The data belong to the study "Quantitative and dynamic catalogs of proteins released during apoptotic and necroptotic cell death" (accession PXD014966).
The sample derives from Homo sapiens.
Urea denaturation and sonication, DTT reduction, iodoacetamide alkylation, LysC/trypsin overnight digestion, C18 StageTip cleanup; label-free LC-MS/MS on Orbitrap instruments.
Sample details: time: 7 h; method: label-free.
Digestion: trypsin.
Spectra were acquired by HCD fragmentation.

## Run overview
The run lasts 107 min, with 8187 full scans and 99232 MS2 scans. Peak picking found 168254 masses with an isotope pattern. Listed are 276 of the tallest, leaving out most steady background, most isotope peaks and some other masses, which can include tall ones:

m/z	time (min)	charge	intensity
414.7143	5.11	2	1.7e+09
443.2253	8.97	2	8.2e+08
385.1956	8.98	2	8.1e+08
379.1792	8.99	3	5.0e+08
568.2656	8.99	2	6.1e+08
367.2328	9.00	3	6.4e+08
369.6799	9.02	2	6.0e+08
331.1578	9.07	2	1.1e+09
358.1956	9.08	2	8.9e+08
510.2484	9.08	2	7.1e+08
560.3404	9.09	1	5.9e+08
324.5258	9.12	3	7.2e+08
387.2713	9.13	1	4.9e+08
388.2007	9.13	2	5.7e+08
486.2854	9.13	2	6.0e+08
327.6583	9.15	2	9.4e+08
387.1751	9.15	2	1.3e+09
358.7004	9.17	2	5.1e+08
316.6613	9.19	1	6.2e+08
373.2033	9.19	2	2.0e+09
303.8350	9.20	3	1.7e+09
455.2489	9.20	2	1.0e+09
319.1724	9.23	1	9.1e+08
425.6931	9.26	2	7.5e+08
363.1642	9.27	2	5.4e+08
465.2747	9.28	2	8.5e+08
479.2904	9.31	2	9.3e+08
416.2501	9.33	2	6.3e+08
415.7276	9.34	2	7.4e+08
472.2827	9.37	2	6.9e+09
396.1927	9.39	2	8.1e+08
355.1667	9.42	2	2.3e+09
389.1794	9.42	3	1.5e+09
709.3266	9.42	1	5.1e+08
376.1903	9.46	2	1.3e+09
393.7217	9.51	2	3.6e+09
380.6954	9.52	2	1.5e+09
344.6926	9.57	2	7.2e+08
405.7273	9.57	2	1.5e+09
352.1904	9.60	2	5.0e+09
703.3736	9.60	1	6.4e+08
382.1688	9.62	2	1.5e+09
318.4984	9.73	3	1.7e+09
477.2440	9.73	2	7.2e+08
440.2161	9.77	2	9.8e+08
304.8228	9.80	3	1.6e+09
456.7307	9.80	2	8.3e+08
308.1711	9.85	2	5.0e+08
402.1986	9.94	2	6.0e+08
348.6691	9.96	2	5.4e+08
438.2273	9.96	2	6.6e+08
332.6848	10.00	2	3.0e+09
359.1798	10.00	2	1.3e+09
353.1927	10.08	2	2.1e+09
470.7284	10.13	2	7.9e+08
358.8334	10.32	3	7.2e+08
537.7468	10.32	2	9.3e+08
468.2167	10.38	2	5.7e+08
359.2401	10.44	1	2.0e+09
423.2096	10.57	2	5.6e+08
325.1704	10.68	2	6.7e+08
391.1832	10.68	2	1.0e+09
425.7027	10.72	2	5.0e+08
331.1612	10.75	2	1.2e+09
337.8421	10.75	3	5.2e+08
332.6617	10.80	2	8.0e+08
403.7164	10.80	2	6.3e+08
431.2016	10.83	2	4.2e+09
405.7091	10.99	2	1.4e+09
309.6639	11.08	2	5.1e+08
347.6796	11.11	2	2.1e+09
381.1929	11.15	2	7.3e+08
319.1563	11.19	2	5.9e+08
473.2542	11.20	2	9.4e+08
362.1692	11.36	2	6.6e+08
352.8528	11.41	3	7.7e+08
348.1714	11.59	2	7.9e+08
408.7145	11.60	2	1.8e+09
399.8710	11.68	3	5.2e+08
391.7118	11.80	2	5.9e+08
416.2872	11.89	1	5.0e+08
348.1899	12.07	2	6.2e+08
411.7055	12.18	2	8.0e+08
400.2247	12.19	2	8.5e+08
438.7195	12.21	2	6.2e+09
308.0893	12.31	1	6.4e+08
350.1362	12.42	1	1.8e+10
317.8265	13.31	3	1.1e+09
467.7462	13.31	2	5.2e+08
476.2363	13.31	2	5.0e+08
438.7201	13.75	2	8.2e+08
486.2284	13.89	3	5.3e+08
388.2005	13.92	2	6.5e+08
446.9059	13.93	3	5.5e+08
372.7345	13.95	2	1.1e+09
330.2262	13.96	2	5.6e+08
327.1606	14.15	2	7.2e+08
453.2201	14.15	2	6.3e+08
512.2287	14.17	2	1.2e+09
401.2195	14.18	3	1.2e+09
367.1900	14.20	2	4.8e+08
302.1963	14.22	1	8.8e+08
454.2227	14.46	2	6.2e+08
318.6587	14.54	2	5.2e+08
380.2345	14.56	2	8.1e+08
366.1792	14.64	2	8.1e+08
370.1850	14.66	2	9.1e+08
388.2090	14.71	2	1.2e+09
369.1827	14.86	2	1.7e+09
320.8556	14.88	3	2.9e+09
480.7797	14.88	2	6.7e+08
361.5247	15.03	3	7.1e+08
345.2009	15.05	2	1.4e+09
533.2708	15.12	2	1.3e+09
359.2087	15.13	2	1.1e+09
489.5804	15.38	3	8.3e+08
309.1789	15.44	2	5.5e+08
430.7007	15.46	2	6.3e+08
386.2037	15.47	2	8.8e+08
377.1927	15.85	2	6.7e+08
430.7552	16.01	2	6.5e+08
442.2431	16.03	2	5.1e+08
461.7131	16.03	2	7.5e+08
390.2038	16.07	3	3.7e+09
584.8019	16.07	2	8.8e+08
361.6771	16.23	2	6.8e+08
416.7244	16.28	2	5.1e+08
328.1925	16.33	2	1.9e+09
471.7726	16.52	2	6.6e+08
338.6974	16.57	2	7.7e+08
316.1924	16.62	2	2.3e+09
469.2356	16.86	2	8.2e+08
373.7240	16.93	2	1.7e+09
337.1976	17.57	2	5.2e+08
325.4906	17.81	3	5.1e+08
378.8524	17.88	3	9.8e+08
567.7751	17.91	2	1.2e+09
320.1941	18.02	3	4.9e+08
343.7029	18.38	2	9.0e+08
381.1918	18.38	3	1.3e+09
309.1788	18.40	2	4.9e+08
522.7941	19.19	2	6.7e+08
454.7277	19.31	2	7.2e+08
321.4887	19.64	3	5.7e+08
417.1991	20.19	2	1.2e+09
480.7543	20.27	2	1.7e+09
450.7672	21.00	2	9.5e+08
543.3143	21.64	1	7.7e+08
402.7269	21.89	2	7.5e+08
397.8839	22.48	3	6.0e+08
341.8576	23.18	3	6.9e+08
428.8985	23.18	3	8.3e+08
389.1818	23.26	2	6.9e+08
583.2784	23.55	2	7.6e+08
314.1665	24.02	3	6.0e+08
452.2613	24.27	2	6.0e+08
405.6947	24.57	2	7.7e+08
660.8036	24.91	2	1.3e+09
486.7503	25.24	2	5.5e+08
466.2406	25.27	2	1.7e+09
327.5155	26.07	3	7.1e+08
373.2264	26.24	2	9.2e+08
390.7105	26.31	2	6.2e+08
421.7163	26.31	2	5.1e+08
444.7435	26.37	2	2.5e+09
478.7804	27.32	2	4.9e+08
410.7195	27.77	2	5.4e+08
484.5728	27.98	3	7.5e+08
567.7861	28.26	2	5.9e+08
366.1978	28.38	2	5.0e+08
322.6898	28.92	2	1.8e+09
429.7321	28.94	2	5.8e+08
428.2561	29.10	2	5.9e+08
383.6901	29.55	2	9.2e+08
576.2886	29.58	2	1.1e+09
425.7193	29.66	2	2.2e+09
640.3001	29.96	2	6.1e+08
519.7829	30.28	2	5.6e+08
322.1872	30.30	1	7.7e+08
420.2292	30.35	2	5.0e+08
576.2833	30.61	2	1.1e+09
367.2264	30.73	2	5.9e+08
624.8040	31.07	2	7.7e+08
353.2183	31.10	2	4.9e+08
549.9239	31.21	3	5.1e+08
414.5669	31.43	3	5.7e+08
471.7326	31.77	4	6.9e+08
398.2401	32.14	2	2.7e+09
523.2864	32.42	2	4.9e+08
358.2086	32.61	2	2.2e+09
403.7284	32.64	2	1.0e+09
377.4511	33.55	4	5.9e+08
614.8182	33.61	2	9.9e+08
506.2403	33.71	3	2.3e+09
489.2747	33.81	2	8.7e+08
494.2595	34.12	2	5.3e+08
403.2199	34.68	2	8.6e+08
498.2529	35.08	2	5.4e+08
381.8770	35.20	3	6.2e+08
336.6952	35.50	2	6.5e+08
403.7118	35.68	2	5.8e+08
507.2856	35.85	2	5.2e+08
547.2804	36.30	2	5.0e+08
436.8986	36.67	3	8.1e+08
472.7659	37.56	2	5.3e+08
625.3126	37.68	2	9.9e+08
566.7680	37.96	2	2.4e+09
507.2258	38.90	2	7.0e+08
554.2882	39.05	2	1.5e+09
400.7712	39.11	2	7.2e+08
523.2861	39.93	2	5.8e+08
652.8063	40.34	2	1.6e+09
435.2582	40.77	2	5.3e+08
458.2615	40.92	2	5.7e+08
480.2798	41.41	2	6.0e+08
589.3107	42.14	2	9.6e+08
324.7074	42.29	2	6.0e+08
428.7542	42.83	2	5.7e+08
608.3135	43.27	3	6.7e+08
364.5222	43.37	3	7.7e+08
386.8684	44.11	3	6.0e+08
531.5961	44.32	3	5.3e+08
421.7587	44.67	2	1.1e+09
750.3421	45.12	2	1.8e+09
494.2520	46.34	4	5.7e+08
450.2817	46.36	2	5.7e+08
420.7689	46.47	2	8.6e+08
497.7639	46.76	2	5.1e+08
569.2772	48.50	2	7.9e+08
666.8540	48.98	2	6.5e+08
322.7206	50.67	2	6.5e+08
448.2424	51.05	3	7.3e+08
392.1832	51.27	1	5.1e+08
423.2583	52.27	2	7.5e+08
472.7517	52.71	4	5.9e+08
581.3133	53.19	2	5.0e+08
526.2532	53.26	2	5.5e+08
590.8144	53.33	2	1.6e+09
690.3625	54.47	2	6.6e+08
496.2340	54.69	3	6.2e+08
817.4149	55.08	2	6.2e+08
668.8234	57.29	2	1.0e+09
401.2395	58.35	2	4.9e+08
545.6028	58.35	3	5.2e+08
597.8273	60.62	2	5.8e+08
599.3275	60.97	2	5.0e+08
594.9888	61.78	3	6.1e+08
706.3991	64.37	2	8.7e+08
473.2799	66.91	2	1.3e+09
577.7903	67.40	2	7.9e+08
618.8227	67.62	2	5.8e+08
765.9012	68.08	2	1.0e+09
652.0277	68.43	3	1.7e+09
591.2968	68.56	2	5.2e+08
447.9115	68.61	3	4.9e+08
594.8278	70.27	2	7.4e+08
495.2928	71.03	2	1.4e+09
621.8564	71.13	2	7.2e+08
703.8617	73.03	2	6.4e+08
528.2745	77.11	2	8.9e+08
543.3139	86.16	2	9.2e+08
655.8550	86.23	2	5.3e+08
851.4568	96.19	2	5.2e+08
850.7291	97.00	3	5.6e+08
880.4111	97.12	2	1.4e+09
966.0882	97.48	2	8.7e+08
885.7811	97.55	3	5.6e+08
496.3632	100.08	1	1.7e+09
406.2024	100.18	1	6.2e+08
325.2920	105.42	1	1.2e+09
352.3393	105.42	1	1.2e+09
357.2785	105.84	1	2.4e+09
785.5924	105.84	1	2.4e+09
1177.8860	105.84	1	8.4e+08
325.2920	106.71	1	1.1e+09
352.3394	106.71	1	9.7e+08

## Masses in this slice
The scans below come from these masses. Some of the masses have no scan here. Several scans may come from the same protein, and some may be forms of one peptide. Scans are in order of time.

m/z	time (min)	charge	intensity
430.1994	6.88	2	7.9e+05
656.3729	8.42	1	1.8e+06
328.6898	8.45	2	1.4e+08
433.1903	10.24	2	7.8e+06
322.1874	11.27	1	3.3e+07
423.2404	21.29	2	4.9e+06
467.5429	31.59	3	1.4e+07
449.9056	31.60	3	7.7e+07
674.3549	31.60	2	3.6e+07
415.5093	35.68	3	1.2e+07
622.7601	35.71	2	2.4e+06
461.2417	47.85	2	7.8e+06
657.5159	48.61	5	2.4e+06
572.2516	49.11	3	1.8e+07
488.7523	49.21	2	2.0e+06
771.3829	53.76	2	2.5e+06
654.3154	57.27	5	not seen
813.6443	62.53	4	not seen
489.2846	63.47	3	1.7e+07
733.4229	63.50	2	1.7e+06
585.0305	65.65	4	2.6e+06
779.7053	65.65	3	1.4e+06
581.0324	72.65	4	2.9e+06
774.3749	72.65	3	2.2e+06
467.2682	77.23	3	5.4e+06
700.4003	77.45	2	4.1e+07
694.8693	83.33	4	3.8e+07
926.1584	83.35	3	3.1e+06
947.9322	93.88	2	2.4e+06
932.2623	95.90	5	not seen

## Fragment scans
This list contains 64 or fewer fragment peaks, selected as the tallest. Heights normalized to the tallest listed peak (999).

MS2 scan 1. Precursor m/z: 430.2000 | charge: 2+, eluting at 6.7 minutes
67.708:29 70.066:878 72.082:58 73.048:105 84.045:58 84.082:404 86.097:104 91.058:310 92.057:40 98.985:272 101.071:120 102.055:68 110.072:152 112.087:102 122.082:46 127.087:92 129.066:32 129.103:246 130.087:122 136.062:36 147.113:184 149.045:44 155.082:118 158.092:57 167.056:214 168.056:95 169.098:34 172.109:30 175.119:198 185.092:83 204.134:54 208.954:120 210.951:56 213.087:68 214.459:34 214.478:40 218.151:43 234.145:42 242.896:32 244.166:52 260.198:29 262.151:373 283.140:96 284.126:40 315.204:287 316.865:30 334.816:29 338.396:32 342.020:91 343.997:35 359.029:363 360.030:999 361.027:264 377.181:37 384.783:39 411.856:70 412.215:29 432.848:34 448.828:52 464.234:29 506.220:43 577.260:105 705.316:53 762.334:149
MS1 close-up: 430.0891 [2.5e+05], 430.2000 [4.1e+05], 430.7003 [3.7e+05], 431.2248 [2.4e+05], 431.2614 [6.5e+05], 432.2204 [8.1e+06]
Likeliest peptide: PGQAEDSR, confident, 99%
Annotated peaks: 175.12 y1, 262.15 y2, 377.18 y3, 506.22 y4, 577.26 y5, 705.32 y6, 762.33 y7, 155.08 b2, 283.14 b3, 158.09 y1-NH3, 127.09 a2, 70.07 P immonium, 84.05 E-H2O immonium, 101.07 Q immonium, 102.06 E immonium, 112.09 R-NH3 immonium

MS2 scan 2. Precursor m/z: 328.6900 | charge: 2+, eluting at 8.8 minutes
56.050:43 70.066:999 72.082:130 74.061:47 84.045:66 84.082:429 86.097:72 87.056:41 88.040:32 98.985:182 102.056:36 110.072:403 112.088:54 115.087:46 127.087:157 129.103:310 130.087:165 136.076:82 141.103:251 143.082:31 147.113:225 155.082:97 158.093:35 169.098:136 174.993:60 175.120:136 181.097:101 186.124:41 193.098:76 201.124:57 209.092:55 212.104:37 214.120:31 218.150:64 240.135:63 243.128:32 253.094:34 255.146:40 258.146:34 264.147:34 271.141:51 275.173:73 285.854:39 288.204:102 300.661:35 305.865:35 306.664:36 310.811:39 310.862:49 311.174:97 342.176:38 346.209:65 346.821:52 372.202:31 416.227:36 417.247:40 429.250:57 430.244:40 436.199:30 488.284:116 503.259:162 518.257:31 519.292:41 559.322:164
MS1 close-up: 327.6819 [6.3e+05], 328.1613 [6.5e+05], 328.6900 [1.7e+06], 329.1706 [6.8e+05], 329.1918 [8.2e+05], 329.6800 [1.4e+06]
Likeliest peptide: PAAAAGAK, fairly confident, 90%
Annotated peaks: 147.11 y1, 218.15 y2, 275.17 y3, 346.21 y4, 417.25 y5, 488.28 y6, 559.32 y7, 169.10 b2, 240.14 b3, 311.17 b4, 129.10 y1-H2O, 130.09 y1-NH3, 201.12 y2-NH3, 258.15 y3-NH3, 141.10 a2, 214.12 internal AAA, 271.14 internal AAAG, 70.07 P immonium, 84.08 K-NH3 immonium

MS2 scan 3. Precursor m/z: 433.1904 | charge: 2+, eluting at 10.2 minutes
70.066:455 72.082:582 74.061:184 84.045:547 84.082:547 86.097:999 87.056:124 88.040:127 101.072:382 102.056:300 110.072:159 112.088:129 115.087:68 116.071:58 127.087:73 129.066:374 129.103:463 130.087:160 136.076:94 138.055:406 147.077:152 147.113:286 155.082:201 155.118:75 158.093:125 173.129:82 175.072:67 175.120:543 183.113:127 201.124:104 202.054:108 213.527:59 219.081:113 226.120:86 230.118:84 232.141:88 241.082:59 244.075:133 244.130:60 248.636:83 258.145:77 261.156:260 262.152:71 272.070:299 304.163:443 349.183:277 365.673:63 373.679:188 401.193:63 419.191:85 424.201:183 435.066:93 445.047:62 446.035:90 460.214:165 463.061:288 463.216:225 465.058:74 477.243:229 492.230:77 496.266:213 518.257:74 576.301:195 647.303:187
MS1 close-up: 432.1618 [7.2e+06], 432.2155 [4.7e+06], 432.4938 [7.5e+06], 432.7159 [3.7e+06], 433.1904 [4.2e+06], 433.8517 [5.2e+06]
Likeliest peptide: EC(cam)ISDNK, confident, 98%
Annotated peaks: 147.11 y1, 261.16 y2, 463.22 y4, 576.30 y5, 129.10 y1-H2O, 130.09 y1-NH3, 244.13 y2-NH3, 272.07 b2-H2O, 102.06 a1, 84.05 E-H2O immonium, 84.08 K-NH3 immonium, 86.10 L/I immonium, 87.06 N immonium, 88.04 D immonium

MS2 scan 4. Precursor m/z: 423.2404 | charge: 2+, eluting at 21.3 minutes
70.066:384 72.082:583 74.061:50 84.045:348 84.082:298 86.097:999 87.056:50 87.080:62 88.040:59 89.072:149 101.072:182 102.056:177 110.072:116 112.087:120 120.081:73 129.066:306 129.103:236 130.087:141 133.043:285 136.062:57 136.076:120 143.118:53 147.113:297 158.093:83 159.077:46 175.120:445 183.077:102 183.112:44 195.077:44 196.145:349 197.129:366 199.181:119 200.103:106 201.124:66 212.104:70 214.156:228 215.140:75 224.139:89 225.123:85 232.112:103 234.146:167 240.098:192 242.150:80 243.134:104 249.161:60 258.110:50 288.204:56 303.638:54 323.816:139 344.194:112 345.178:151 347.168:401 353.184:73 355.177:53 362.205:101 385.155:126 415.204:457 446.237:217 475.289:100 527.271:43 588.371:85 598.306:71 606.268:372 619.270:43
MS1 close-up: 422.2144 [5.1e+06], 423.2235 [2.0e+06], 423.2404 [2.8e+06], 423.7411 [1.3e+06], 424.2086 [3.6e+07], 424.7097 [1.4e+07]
Likeliest peptide: EQLIQSK, confident, 98%
Annotated peaks: 147.11 y1, 234.15 y2, 362.21 y3, 475.29 y4, 588.37 y5, 258.11 b2, 129.10 y1-H2O, 130.09 y1-NH3, 344.19 y3-H2O, 345.18 y3-NH3, 240.10 b2-H2O, 353.18 b3-H2O, 102.06 a1, 84.05 E-H2O immonium, 84.08 K-NH3 immonium, 86.10 L/I immonium, 101.07 Q immonium

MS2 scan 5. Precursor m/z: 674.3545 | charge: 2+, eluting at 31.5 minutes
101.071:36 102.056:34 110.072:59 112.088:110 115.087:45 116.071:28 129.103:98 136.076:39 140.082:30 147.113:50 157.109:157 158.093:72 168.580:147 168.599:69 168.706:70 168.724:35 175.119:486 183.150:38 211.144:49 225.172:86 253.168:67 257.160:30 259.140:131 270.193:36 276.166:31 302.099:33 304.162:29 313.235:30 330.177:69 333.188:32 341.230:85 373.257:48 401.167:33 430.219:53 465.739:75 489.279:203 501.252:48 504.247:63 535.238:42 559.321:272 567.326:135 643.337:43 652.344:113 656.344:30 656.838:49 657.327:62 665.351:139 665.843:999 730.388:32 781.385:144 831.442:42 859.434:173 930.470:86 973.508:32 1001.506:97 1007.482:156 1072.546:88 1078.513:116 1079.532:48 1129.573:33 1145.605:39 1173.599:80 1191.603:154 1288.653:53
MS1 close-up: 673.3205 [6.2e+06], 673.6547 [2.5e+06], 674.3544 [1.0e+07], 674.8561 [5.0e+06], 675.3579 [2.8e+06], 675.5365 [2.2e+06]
Likeliest peptide: RLAPEYEAAATR, confident, 99%
Annotated peaks: 175.12 y1, 276.17 y2, 489.28 y5, 781.39 y7, 1007.48 y9, 504.25 y9²⁺, 1078.51 y10, 1191.60 y11, 270.19 b2, 341.23 b3, 567.33 b5, 730.39 b6, 859.43 b7, 430.22 b7²⁺, 930.47 b8, 465.74 b8²⁺, 1001.51 b9, 501.25 b9²⁺, 1072.55 b10, 1173.60 b11, 157.11 y1-H2O, 158.09 y1-NH3, 259.14 y2-NH3, 330.18 y3-NH3, 253.17 b2-NH3, 313.24 a3, 831.44 a7, 973.51 a9, 1145.61 a11, 665.35 p-H2O²⁺, 665.84 p-NH3²⁺, 102.06 E immonium, 112.09 R-NH3 immonium, 136.08 Y immonium

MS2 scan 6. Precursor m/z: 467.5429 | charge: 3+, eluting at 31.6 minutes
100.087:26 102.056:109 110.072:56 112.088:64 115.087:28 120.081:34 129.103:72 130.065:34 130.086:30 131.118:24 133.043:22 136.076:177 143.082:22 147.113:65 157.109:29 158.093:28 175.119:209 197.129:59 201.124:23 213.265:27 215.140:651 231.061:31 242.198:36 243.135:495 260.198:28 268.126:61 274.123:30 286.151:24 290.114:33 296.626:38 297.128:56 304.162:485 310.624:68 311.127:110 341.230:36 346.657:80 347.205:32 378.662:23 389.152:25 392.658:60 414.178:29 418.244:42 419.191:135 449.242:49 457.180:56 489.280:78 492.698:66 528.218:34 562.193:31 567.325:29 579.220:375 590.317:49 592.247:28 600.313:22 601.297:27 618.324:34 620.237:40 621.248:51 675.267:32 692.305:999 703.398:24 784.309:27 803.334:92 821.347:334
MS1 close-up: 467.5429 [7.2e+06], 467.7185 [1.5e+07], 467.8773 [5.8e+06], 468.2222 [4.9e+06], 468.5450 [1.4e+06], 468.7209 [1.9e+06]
Likeliest peptide: RLAPEYEAAATR and an iron(III) ion in place of three protons (+52.911 Da), position not fixed by the fragments, tentative, 40%; none of these, tentative, 60%
Annotated peaks: 175.12 y1, 347.21 y3, 418.24 y4, 489.28 y5, 618.32 y6, 341.23 b3, 620.24 b5, 310.62 b5²⁺, 157.11 y1-H2O, 158.09 y1-NH3, 600.31 y6-H2O, 601.30 y6-NH3, 242.20 a2, 592.25 a5, 102.06 E immonium, 112.09 R-NH3 immonium, 136.08 Y immonium

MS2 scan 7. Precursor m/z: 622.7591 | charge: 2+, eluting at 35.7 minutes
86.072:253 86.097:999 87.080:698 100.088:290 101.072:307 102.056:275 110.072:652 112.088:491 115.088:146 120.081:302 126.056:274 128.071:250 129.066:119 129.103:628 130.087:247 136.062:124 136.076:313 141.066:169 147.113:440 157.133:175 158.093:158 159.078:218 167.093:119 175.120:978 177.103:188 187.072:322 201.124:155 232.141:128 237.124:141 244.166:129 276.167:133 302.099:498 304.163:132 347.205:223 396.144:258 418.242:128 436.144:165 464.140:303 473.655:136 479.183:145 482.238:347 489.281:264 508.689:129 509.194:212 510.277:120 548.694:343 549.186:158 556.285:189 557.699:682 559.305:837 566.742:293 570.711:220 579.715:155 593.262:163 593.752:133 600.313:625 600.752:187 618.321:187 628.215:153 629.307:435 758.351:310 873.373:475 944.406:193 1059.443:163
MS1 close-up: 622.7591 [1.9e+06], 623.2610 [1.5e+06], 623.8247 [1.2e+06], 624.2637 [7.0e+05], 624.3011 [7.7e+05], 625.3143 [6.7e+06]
Compared with scan 5, the neutral mass is about 103.19 Da lighter. Shared peaks include scan 5's y1, y2 and y5. Shifted by that mass: scan 5's b5 to 464.14 (b4 here).
Likeliest peptide: LAPEYEAAATR plus an iron(III) ion in place of three protons (+52.911 Da), site not determined, fairly confident, 90%
Annotated peaks: 175.12 y1, 276.17 y2, 347.21 y3, 418.24 y4, 489.28 y5, 618.32 y6, 464.14 b4, 158.09 y1-NH3, 600.31 y6-H2O, 473.66 y8-NH3²⁺, 557.70 y10-NH3²⁺, 157.13 a2, 436.14 a4, 86.10 L/I immonium, 102.06 E immonium, 112.09 R-NH3 immonium, 136.08 Y immonium

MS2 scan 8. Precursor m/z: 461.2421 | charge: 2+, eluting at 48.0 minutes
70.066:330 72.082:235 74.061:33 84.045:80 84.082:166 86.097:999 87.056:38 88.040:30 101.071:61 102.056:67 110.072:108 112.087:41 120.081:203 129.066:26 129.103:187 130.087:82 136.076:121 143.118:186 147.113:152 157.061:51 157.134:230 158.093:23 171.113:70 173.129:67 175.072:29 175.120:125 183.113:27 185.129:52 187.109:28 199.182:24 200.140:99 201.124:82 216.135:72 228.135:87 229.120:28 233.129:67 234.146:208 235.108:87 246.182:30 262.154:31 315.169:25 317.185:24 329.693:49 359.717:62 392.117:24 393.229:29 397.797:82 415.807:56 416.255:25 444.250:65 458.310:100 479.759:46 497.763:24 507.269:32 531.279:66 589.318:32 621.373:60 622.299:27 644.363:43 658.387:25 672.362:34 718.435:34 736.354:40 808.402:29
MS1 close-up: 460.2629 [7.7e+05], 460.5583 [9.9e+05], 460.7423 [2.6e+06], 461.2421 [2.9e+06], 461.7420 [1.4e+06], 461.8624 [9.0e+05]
Likeliest peptide: LSVDNAFR, confident, 99%
Annotated peaks: 175.12 y1, 393.23 y3, 507.27 y4, 622.30 y5, 808.40 y7, 201.12 b2, 158.09 y1-NH3, 183.11 b2-H2O, 173.13 a2, 72.08 V immonium, 86.10 L/I immonium, 87.06 N immonium, 88.04 D immonium, 112.09 R-NH3 immonium, 120.08 F immonium

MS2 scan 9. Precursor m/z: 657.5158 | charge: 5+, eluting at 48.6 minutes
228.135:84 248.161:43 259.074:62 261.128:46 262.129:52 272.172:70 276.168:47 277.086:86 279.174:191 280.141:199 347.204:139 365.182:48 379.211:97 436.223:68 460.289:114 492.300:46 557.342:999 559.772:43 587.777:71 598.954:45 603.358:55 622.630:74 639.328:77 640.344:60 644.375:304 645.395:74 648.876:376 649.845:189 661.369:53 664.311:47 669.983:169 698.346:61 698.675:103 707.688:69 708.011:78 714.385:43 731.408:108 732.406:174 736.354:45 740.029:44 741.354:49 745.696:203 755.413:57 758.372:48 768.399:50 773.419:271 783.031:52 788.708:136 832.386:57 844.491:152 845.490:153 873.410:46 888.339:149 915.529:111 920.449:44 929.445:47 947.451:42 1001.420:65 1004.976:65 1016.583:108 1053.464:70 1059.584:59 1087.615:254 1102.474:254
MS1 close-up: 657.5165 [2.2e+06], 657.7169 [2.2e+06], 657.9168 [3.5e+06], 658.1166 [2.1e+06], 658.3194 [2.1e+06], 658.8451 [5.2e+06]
Likeliest peptide: AAHVLM(ox)PHESTVEHTHVDINEM(ox)ESPLATR, confident, 99%
Annotated peaks: 276.17 y2, 347.20 y3, 460.29 y4, 557.34 y5, 279.17 y5²⁺, 644.38 y6, 773.42 y7, 920.45 y8, 622.63 y16³⁺, 698.68 y18³⁺, 280.14 b3, 379.21 b4, 492.30 b5, 639.33 b6, 669.98 b18³⁺, 707.69 b19³⁺, 745.70 b20³⁺, 788.71 b21³⁺, 755.41 y7-H2O, 262.13 b3-H2O, 259.07 internal EM(ox)-H2O, 261.13 internal LM(ox), 277.09 internal EM(ox)
Likely also present: QVATALQNLQTK (2+), giving 228.14 b2, 248.16 y2, 731.41 y6, 844.49 y7, 915.53 y8, 1016.58 y9, 1087.62 y10

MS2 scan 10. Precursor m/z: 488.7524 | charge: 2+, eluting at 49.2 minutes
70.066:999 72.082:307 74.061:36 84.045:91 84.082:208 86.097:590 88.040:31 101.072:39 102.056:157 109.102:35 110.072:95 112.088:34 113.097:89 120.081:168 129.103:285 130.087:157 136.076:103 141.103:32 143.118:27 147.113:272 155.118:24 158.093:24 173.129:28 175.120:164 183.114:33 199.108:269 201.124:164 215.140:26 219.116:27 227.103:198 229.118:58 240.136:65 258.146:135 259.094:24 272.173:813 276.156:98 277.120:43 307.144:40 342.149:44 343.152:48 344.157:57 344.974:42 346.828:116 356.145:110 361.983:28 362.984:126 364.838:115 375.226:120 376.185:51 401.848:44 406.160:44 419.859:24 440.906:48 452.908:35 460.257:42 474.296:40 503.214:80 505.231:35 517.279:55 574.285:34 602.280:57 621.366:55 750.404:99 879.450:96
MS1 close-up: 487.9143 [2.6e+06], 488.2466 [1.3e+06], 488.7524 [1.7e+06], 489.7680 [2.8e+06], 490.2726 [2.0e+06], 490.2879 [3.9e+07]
Likeliest peptide: PEEFVVEK, confident, 99%
Annotated peaks: 147.11 y1, 276.16 y2, 375.23 y3, 474.30 y4, 621.37 y5, 750.40 y6, 879.45 y7, 227.10 b2, 356.15 b3, 503.21 b4, 602.28 b5, 129.10 y1-H2O, 130.09 y1-NH3, 258.15 y2-H2O, 199.11 a2, 574.29 a5, 201.12 internal VE-CO, 229.12 internal VE, 259.09 internal EE, 277.12 internal EF, 376.19 internal EFV, 406.16 internal EEF, 505.23 internal EEFV, 70.07 P immonium, 72.08 V immonium, 84.05 E-H2O immonium, 84.08 K-NH3 immonium, 102.06 E immonium, 120.08 F immonium

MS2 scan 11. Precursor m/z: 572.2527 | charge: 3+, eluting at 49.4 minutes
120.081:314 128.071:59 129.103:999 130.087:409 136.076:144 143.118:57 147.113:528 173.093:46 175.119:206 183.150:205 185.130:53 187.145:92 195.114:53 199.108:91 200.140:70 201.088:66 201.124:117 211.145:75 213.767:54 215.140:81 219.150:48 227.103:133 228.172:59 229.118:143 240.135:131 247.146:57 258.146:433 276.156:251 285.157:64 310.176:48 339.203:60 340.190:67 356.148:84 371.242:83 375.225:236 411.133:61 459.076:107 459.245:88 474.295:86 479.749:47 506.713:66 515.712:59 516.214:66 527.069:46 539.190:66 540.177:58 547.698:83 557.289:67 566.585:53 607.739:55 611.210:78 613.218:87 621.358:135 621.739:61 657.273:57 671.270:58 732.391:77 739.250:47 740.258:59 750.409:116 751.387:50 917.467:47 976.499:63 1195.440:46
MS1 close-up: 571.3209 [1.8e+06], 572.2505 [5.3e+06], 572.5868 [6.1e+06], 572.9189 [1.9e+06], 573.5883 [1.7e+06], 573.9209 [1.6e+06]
Against scan 10, the neutral mass is about 738.25 Da heavier. Recurring here: scan 10's y1, y2, y3, y4, y5 and y6.
Likeliest peptide: KVEEAEPEEFVVEK + an iron(III) ion in place of three protons (+52.911 Da) (site open), fairly confident, 90%
Annotated peaks: 147.11 y1, 276.16 y2, 375.23 y3, 474.30 y4, 621.36 y5, 750.41 y6, 976.50 y8, 228.17 b2, 557.29 b5, 739.25 b6, 547.70 b9²⁺, 129.10 y1-H2O, 130.09 y1-NH3, 258.15 y2-H2O, 732.39 y6-H2O, 479.75 y8-H2O²⁺, 211.15 b2-NH3, 339.20 b3-H2O, 340.19 b3-NH3, 539.19 b9-NH3²⁺, 566.59 p-NH3³⁺, 173.09 internal EA-CO, 199.11 internal PE-CO, 201.09 internal EA, 201.12 internal VE-CO, 219.15 internal FV-CO, 227.10 internal PE, 229.12 internal VE, 247.15 internal FV, 356.15 internal PEE, 120.08 F immonium

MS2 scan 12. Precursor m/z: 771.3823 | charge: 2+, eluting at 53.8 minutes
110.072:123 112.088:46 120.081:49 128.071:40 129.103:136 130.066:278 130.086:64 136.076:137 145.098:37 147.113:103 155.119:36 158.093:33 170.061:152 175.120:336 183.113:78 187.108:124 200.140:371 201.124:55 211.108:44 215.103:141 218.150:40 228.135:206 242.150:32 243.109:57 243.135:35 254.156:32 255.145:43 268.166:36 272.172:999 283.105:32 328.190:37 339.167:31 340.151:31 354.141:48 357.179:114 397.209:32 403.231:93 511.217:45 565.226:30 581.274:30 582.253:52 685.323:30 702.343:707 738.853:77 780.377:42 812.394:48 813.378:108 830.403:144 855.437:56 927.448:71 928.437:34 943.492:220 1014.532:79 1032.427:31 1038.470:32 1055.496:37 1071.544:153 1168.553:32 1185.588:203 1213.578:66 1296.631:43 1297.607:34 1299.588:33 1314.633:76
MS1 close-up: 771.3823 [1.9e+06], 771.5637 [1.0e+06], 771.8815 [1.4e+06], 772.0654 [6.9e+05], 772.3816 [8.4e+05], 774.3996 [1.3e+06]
Likeliest peptide: NLENGALQPSDLDR, confident, 99%
Annotated peaks: 175.12 y1, 403.23 y3, 702.34 y6, 830.40 y7, 943.49 y8, 1014.53 y9, 1071.54 y10, 1185.59 y11, 1314.63 y12, 228.14 b2, 357.18 b3, 158.09 y1-NH3, 685.32 y6-NH3, 812.39 y7-H2O, 813.38 y7-NH3, 1168.55 y11-NH3, 1296.63 y12-H2O, 1297.61 y12-NH3, 211.11 b2-NH3, 339.17 b3-H2O, 340.15 b3-NH3, 511.22 b5-NH3, 581.27 b6-H2O, 582.25 b6-NH3, 200.14 a2, 242.15 internal LQ, 243.11 internal NGA, 243.14 internal LE, 112.09 R-NH3 immonium

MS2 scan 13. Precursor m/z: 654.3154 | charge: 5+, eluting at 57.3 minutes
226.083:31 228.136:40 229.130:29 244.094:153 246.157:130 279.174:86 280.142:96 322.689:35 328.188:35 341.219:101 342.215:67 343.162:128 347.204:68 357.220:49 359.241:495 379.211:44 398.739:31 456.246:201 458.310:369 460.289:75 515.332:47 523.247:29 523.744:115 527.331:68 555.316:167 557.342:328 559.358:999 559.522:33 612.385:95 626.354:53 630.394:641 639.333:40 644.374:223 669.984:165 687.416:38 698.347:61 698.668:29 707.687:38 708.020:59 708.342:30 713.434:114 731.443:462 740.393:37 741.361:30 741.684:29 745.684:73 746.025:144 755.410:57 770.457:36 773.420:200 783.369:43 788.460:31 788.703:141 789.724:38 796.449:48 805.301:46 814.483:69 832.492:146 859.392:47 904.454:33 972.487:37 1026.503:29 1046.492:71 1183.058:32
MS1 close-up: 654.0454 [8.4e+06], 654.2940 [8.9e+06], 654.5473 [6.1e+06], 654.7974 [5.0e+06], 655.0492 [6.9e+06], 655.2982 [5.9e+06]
Relative to scan 9, this peptide measures about 16.00 Da lighter. Shared peaks include scan 9's b20³⁺, b21³⁺, y3, y4, y5, y5²⁺, y6 and y7. Moved by the same mass: that scan's y8 to 904.45.
Likeliest peptide: AAHVLM(ox)PHESTVEHTHVDINEMESPLATR, fairly confident, 90%
Annotated peaks: 347.20 y3, 460.29 y4, 557.34 y5, 279.17 y5²⁺, 644.37 y6, 322.69 y6²⁺, 773.42 y7, 904.45 y8, 280.14 b3, 379.21 b4, 639.33 b6, 669.98 b18³⁺, 707.69 b19³⁺, 745.68 b20³⁺, 788.70 b21³⁺, 626.35 y6-H2O, 755.41 y7-H2O, 328.19 internal VDI, 343.16 internal DIN, 708.02 b19³⁺ 13C

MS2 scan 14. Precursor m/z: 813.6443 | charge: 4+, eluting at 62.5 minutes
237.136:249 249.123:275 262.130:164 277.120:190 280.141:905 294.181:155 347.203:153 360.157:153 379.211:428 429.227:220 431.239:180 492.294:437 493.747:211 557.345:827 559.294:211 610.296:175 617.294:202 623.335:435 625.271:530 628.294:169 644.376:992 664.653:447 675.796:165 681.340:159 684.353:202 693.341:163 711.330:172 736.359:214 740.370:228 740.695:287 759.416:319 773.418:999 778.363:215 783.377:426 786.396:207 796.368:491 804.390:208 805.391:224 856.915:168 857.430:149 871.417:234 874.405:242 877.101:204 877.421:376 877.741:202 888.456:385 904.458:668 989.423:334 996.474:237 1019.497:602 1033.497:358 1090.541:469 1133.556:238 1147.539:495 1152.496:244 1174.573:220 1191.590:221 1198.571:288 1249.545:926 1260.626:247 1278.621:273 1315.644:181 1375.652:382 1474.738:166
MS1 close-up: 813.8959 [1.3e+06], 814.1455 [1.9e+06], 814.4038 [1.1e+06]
Against scan 13, this peptide measures about 15.99 Da lighter. The peaks in common include that scan's b3, b4, y3, y5, y6, y7 and y8. Shifted by that mass, divided by the ion's charge: scan 13's b6 to 623.34, b18³⁺ to 664.65, b20³⁺ to 740.37, b21³⁺ to 783.38.
Likeliest peptide: AAHVLMPHESTVEHTHVDINEMESPLATR, confident, 99%
Annotated peaks: 347.20 y3, 557.35 y5, 644.38 y6, 773.42 y7, 904.46 y8, 1033.50 y9, 1147.54 y10, 1260.63 y11, 1375.65 y12, 1474.74 y13, 856.92 y15²⁺, 617.29 y16³⁺, 693.34 y18³⁺, 1133.56 y20²⁺, 280.14 b3, 379.21 b4, 492.29 b5, 623.34 b6, 429.23 b8²⁺, 493.75 b9²⁺, 1174.57 b11, 996.47 b18²⁺, 664.65 b18³⁺, 740.37 b20³⁺, 783.38 b21³⁺, 262.13 b3-H2O, 237.14 internal HV

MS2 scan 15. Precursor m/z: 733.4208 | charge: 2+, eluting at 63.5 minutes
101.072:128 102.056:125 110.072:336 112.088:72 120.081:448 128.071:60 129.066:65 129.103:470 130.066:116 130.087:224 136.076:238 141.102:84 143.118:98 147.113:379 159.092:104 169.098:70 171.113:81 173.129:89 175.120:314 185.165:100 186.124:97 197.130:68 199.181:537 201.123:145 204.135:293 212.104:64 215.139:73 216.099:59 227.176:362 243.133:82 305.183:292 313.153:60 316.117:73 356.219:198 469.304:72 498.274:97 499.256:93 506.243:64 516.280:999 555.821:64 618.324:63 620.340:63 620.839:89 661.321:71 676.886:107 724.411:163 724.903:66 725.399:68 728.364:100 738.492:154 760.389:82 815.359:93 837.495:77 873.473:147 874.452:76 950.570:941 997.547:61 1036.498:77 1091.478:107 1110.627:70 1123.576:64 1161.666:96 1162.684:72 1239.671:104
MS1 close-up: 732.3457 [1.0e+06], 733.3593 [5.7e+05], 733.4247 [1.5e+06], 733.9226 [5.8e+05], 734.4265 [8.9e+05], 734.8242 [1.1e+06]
Likeliest peptide: ILELLRPDPNTGK, confident, 99%
Annotated peaks: 147.11 y1, 204.14 y2, 305.18 y3, 516.28 y5, 728.36 y7, 997.55 y9, 1110.63 y10, 555.82 y10²⁺, 1239.67 y11, 620.34 y11²⁺, 676.89 y12²⁺, 227.18 b2, 356.22 b3, 469.30 b4, 738.49 b6, 950.57 b8, 1161.67 b10, 129.10 y1-H2O, 130.09 y1-NH3, 186.12 y2-H2O, 498.27 y5-H2O, 499.26 y5-NH3, 199.18 a2, 212.10 internal PN, 215.14 internal LE-CO, 216.10 internal NT, 243.13 internal LE, 313.15 internal PNT, 102.06 E immonium, 112.09 R-NH3 immonium, 620.84 y11²⁺ 13C

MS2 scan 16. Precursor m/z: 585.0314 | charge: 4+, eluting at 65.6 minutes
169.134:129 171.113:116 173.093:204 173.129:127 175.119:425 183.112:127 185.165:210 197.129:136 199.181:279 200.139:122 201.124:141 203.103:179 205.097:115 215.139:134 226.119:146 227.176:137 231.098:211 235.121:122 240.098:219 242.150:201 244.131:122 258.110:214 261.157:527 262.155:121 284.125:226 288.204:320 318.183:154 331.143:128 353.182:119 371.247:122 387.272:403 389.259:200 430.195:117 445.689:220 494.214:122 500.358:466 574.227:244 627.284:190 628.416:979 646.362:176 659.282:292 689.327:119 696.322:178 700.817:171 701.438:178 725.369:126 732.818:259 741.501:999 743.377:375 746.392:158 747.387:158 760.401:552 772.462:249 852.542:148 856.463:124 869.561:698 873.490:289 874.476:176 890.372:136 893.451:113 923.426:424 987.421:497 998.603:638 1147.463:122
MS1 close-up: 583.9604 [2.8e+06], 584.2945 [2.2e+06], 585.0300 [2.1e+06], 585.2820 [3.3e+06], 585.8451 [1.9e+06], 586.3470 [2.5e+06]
Likeliest peptide: KFIQENIFGIC(cam)PHM(ox)TEDNK, confident, 99%
Annotated peaks: 261.16 y2, 890.37 y7, 445.69 y7²⁺, 987.42 y8, 494.21 y8²⁺, 1147.46 y9, 574.23 y9²⁺, 659.28 y11²⁺, 732.82 y12²⁺, 389.26 b3, 646.36 b5, 760.40 b6, 873.49 b7, 244.13 y2-NH3, 923.43 y8-CH4SO, 627.28 y11-CH4SO²⁺, 700.82 y12-CH4SO²⁺, 371.25 b3-H2O, 743.38 b6-NH3, 856.46 b7-NH3, 318.18 internal IFG, 331.14 internal GIC(cam)

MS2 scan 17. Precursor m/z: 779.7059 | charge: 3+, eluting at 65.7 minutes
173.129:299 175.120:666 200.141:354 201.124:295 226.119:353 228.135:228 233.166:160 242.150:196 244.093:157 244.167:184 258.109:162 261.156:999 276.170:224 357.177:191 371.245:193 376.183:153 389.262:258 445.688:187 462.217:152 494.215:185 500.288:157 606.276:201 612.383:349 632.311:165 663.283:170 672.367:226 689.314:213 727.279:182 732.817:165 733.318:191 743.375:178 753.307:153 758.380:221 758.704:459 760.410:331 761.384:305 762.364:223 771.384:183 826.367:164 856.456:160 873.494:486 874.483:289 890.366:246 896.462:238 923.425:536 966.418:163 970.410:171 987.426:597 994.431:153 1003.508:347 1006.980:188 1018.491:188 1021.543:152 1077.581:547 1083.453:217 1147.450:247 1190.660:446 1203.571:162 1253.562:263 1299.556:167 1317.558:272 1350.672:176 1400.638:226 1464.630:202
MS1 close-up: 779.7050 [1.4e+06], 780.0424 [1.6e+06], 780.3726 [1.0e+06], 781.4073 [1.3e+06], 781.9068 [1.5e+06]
The same neutral mass as scan 16, at another charge and at about the same time. Shared peaks include scan 16's b7, y2, y7, y7²⁺, y8, y8²⁺, y9 and y12²⁺.
Likeliest peptide: KFIQENIFGIC(cam)PHM(ox)TEDNK, confident, 99%
Annotated peaks: 261.16 y2, 376.18 y3, 606.28 y5, 753.31 y6, 890.37 y7, 445.69 y7²⁺, 987.43 y8, 494.22 y8²⁺, 1147.45 y9, 1317.56 y11, 1464.63 y12, 732.82 y12²⁺, 276.17 b2, 389.26 b3, 760.41 b6, 873.49 b7, 1077.58 b9, 1190.66 b10, 1350.67 b11, 689.31 y6-CH4SO, 826.37 y7-CH4SO, 923.43 y8-CH4SO, 970.41 y8-NH3, 462.22 y8-CH4SO²⁺, 1083.45 y9-CH4SO, 1253.56 y11-CH4SO, 1299.56 y11-H2O, 1400.64 y12-CH4SO, 966.42 y16-NH3²⁺, 371.25 b3-H2O, 500.29 b4-NH3, 743.38 b6-NH3, 856.46 b7-NH3, 1003.51 b8-NH3, 758.38 p-CH4SO³⁺, 200.14 internal NI-CO, 228.14 internal NI, 242.15 internal IQ, 244.09 internal EN, 258.11 internal QE, 357.18 internal ENI, 733.32 y12²⁺ 13C

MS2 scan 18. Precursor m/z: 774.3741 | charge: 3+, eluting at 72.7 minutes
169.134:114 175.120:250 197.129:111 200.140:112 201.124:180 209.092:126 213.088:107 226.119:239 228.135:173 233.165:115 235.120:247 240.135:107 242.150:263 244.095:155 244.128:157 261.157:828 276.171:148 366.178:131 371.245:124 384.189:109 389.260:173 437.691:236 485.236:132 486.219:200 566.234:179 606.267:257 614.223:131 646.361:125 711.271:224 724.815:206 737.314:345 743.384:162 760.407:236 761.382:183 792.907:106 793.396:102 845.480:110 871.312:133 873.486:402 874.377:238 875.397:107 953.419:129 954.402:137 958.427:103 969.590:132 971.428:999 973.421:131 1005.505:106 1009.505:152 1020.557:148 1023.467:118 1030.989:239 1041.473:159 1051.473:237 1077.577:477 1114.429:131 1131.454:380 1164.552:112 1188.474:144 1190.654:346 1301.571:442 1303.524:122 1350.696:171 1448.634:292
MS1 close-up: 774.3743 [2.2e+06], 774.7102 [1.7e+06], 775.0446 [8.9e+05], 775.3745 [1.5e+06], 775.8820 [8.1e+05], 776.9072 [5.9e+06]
Compared with scan 17, this peptide measures about 16.00 Da lighter. Recurring here: scan 17's b3, b6, b7, b9, b10, b11, y2 and y5. Shifted by that mass, divided by the ion's charge: that scan's y6 to 737.31, y7 to 874.38, y7²⁺ to 437.69, y8 to 971.43, y8²⁺ to 486.22.
Likeliest peptide: KFIQENIFGIC(cam)PHMTEDNK, confident, 99%
Annotated peaks: 261.16 y2, 606.27 y5, 737.31 y6, 874.38 y7, 437.69 y7²⁺, 971.43 y8, 486.22 y8²⁺, 1131.45 y9, 566.23 y9²⁺, 1301.57 y11, 1448.63 y12, 724.82 y12²⁺, 1023.47 y17²⁺, 276.17 b2, 389.26 b3, 646.36 b5, 760.41 b6, 873.49 b7, 1020.56 b8, 1077.58 b9, 1190.65 b10, 1350.70 b11, 792.91 b13²⁺, 1030.99 b17²⁺, 244.13 y2-NH3, 953.42 y8-H2O, 954.40 y8-NH3, 1114.43 y9-NH3, 958.43 y16-NH3²⁺, 371.25 b3-H2O, 743.38 b6-NH3, 200.14 internal NI-CO, 228.14 internal NI, 235.12 internal PH, 242.15 internal IQ, 244.10 internal EN, 485.24 internal IQEN

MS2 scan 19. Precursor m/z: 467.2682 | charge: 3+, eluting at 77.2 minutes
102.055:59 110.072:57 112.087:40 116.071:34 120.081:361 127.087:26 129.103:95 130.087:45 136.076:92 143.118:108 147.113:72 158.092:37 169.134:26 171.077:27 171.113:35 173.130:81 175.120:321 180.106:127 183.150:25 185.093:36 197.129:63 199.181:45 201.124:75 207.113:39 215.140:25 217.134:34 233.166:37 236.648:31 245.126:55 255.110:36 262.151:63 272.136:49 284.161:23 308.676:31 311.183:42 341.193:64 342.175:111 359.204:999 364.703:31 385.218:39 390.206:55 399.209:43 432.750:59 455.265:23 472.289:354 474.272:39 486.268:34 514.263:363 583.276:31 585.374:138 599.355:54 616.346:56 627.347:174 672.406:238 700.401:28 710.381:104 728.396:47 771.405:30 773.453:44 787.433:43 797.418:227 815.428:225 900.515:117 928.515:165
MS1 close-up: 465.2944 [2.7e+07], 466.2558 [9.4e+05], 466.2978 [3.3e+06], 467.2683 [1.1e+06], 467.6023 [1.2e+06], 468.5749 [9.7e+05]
Likeliest peptide: DRIEITSLLPSR, confident, 99%
Annotated peaks: 175.12 y1, 262.15 y2, 359.20 y3, 180.11 y3²⁺, 472.29 y4, 236.65 y4²⁺, 585.37 y5, 672.41 y6, 773.45 y7, 272.14 b2, 385.22 b3, 514.26 b4, 627.35 b5, 728.40 b6, 364.70 b6²⁺, 815.43 b7, 928.52 b8, 158.09 y1-NH3, 245.13 y2-NH3, 341.19 y3-H2O, 342.18 y3-NH3, 455.27 y4-NH3, 255.11 b2-NH3, 710.38 b6-H2O, 797.42 b7-H2O, 399.21 b7-H2O²⁺, 486.27 a4, 599.36 a5, 787.43 a7, 900.52 a8, 700.40 p²⁺, 173.13 internal SL-CO, 185.09 internal PS, 197.13 internal IT-H2O, 201.12 internal SL, 215.14 internal IT, 102.06 E immonium, 112.09 R-NH3 immonium

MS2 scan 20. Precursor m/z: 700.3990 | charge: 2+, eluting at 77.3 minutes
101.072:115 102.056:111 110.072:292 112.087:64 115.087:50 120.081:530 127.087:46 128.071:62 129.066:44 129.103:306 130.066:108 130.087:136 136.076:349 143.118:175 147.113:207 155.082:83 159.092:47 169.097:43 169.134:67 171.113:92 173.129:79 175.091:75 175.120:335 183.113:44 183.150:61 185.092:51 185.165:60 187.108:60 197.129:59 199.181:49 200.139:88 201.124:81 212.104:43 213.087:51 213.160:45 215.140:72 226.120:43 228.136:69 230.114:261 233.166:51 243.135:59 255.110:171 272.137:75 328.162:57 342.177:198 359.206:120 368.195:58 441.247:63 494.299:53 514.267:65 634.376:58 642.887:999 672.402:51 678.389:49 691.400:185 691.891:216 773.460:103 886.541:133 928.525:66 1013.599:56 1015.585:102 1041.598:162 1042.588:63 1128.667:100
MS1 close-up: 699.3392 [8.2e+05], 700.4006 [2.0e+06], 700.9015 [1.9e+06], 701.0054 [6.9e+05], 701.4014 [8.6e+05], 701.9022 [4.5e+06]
The same neutral mass as scan 19, in a different charge state and at about the same time. The peaks in common include that scan's b2, b4, b8, y1, y3, y6 and y7.
Likeliest peptide: DRIEITSLLPSR, confident, 99%
Annotated peaks: 175.12 y1, 359.21 y3, 672.40 y6, 773.46 y7, 886.54 y8, 1015.59 y9, 1128.67 y10, 642.89 y11²⁺, 272.14 b2, 514.27 b4, 928.53 b8, 1041.60 b9, 342.18 y3-NH3, 634.38 y11-NH3²⁺, 255.11 b2-NH3, 368.20 b3-NH3, 1013.60 a9, 691.40 p-H2O²⁺, 691.89 p-NH3²⁺, 173.13 internal SL-CO, 183.11 internal SL-H2O, 185.09 internal PS, 197.13 internal IT-H2O, 201.12 internal SL, 215.14 internal IT, 243.14 internal IE, 102.06 E immonium, 112.09 R-NH3 immonium

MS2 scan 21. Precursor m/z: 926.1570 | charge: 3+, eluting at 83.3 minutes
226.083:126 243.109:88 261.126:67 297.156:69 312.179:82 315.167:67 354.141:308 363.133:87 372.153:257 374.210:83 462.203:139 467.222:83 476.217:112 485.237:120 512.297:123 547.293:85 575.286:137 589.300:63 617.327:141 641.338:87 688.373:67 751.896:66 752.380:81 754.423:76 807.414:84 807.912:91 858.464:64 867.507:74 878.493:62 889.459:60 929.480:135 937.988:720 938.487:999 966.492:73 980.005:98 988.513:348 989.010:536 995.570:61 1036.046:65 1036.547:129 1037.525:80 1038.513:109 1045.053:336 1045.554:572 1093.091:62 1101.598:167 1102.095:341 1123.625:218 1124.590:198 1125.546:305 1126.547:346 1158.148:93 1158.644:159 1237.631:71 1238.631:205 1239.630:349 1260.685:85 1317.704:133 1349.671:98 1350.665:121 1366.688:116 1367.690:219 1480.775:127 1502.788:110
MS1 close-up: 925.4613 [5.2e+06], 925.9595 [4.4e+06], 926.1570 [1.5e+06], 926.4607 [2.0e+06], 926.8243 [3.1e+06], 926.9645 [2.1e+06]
Likeliest peptide: VSQM(ox)LILTPFQGQGHGAQLLETVHR, confident, 99%
Annotated peaks: 312.18 y2, 512.30 y4, 641.34 y5, 754.42 y6, 867.51 y7, 995.57 y8, 1123.63 y10, 1260.69 y11, 1317.70 y12, 1502.79 y14, 751.90 y14²⁺, 889.46 y16²⁺, 937.99 y17²⁺, 988.51 y18²⁺, 1045.05 y19²⁺, 1101.60 y20²⁺, 1158.15 y21²⁺, 315.17 b3, 462.20 b4, 575.29 b5, 688.37 b6, 807.41 y15-NH3²⁺, 929.48 y17-NH3²⁺, 980.01 y18-NH3²⁺, 1036.05 y19-H2O²⁺, 1036.55 y19-NH3²⁺, 1093.09 y20-NH3²⁺, 297.16 b3-H2O, 547.29 a5, 243.11 internal GQG, 363.13 internal SQM(ox), 374.21 internal M(ox)LI, 476.22 internal SQM(ox)L, 807.91 y15-NH3²⁺ 13C, 938.49 y17²⁺ 13C, 989.01 y18²⁺ 13C, 1045.55 y19²⁺ 13C, 1102.10 y20²⁺ 13C, 1158.64 y21²⁺ 13C
Likely also present: ENQLQLSC(cam)FINQEVK (2+), giving 372.15 b3, 485.24 b4, 617.33 y5, 1237.63 y10

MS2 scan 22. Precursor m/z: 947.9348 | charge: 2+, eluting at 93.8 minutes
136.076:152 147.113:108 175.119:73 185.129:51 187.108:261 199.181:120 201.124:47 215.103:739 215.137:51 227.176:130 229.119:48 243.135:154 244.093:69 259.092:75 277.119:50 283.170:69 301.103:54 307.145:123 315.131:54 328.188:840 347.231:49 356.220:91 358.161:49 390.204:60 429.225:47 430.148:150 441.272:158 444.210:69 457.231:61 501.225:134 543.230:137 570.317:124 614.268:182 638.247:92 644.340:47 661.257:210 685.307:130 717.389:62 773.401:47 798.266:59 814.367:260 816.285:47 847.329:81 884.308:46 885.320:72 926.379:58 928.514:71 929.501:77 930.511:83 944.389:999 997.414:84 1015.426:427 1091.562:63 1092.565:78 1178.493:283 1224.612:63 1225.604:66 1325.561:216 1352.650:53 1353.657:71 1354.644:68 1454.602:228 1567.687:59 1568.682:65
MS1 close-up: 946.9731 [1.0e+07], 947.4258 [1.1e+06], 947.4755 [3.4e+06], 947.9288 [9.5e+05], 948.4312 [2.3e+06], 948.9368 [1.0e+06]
Likeliest peptide: DVLIEFYAPWC(cam)GHC(cam)K, confident, 99%
Annotated peaks: 147.11 y1, 307.15 y2, 501.23 y4, 661.26 y5, 847.33 y6, 944.39 y7, 1015.43 y8, 1178.49 y9, 1325.56 y10, 1454.60 y11, 1567.69 y12, 215.10 b2, 328.19 b3, 441.27 b4, 570.32 b5, 717.39 b6, 187.11 a2, 199.18 internal LI-CO, 227.18 internal LI, 243.14 internal IE, 277.12 internal EF, 356.22 internal LIE, 390.20 internal IEF, 136.08 Y immonium, 1568.68 y12 13C

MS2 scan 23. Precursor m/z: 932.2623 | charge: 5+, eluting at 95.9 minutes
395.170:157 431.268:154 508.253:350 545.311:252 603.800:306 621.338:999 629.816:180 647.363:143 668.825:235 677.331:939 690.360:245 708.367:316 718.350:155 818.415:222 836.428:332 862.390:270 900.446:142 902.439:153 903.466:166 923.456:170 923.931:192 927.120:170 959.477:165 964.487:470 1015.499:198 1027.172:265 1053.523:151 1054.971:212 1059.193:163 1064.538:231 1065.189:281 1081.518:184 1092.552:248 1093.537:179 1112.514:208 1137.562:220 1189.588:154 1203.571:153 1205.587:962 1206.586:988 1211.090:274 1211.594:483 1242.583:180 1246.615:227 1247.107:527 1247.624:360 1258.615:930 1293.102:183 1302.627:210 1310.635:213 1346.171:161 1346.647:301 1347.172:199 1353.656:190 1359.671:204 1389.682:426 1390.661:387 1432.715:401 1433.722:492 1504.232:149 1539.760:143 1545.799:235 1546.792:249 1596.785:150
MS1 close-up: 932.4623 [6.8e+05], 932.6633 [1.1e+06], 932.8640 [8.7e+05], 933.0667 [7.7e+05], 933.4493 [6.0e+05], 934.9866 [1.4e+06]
Likeliest peptide: HQELLSQQQNFILATQSAQAFLDQHGHNLTPEEQQMLQQK, confident, 99%
Annotated peaks: 647.36 y5, 903.47 y7, 1258.62 y10, 629.82 y10²⁺, 1359.67 y11, 959.48 y16²⁺, 1137.56 y19²⁺, 1211.09 y20²⁺, 1246.62 y21²⁺, 1310.64 y22²⁺, 1346.17 y23²⁺, 1389.68 y24²⁺, 1504.23 y26²⁺, 1539.76 y27²⁺, 1064.54 y28³⁺, 395.17 b3, 508.25 b4, 621.34 b5, 708.37 b6, 836.43 b7, 964.49 b8, 1092.55 b9, 1206.59 b10, 603.80 b10²⁺, 1353.66 b11, 677.33 b11²⁺, 1015.50 y8-NH3, 690.36 b6-H2O, 818.42 b7-H2O, 1189.59 b10-NH3, 668.83 b11-NH3²⁺, 1211.59 y20²⁺ 13C, 1247.11 y21²⁺ 13C

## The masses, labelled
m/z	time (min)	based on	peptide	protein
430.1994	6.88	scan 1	PGQAEDSR	MACF1
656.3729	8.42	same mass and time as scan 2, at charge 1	PAAAAGAK	-
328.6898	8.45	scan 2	PAAAAGAK	-
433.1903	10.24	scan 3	EC(cam)ISDNK	MACF1
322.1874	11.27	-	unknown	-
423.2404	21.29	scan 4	EQLIQSK	MACF1
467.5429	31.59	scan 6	RLAPEYEAAATR with an iron(III) ion in place of three protons (+52.911 Da); the site is not settled (only a guess)	PDIA3, if the peptide is right
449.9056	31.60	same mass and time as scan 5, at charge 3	RLAPEYEAAATR	PDIA3
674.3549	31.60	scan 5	RLAPEYEAAATR	PDIA3
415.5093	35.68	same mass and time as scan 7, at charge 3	LAPEYEAAATR with an iron(III) ion in place of three protons (+52.911 Da) (unlocalised)	PDIA3
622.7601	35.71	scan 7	LAPEYEAAATR + an iron(III) ion in place of three protons (+52.911 Da) (site open)	PDIA3
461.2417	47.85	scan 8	LSVDNAFR	MACF1
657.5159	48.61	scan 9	AAHVLM(ox)PHESTVEHTHVDINEM(ox)ESPLATR	NT5C2
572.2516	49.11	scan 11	KVEEAEPEEFVVEK with an iron(III) ion in place of three protons (+52.911 Da); the site is not settled	CBX3
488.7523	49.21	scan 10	PEEFVVEK	CBX3
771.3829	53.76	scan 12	NLENGALQPSDLDR	STK24
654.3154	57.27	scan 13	AAHVLM(ox)PHESTVEHTHVDINEMESPLATR	NT5C2
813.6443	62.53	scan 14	AAHVLMPHESTVEHTHVDINEMESPLATR	NT5C2
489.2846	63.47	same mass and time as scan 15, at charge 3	ILELLRPDPNTGK	SF3B3
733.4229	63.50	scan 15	ILELLRPDPNTGK	SF3B3
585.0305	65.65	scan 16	KFIQENIFGIC(cam)PHM(ox)TEDNK	PDIA3
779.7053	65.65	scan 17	KFIQENIFGIC(cam)PHM(ox)TEDNK	PDIA3
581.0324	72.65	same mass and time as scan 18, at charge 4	KFIQENIFGIC(cam)PHMTEDNK	PDIA3
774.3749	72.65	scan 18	KFIQENIFGIC(cam)PHMTEDNK	PDIA3
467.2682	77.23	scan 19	DRIEITSLLPSR	NUP43
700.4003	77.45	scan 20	DRIEITSLLPSR	NUP43
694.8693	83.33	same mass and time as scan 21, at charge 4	VSQM(ox)LILTPFQGQGHGAQLLETVHR	HAT1
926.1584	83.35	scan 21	VSQM(ox)LILTPFQGQGHGAQLLETVHR	HAT1
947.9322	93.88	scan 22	DVLIEFYAPWC(cam)GHC(cam)K	PDIA3 (or a close relative)
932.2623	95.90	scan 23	HQELLSQQQNFILATQSAQAFLDQHGHNLTPEEQQMLQQK	MACF1

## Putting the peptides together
- Scans 1, 3, 4, 8 and 23: 5 peptides of Microtubule-actin cross-linking factor 1, isoforms 1/2/3/4/5 (MACF1, Q9UPN3). These scans cover residues 836-842, 1303-1310, 2521-2528, 3816-3855 and 5929-5935 of its 7388 residues.
- Scans 5, 7, 16, 17, 18 and 22: 4 peptides of Protein disulfide-isomerase A3 (PDIA3, P30101). These scans cover residues 62-73, 234-252 and 396-410 of its 505 residues. 1 of the peptides could also come from a close relative. Scan 6 may belong here too.
- Scans 10 and 11: 2 peptides of Chromobox protein homolog 3 (CBX3, Q13185). These scans cover residues 21-34 of its 183 residues.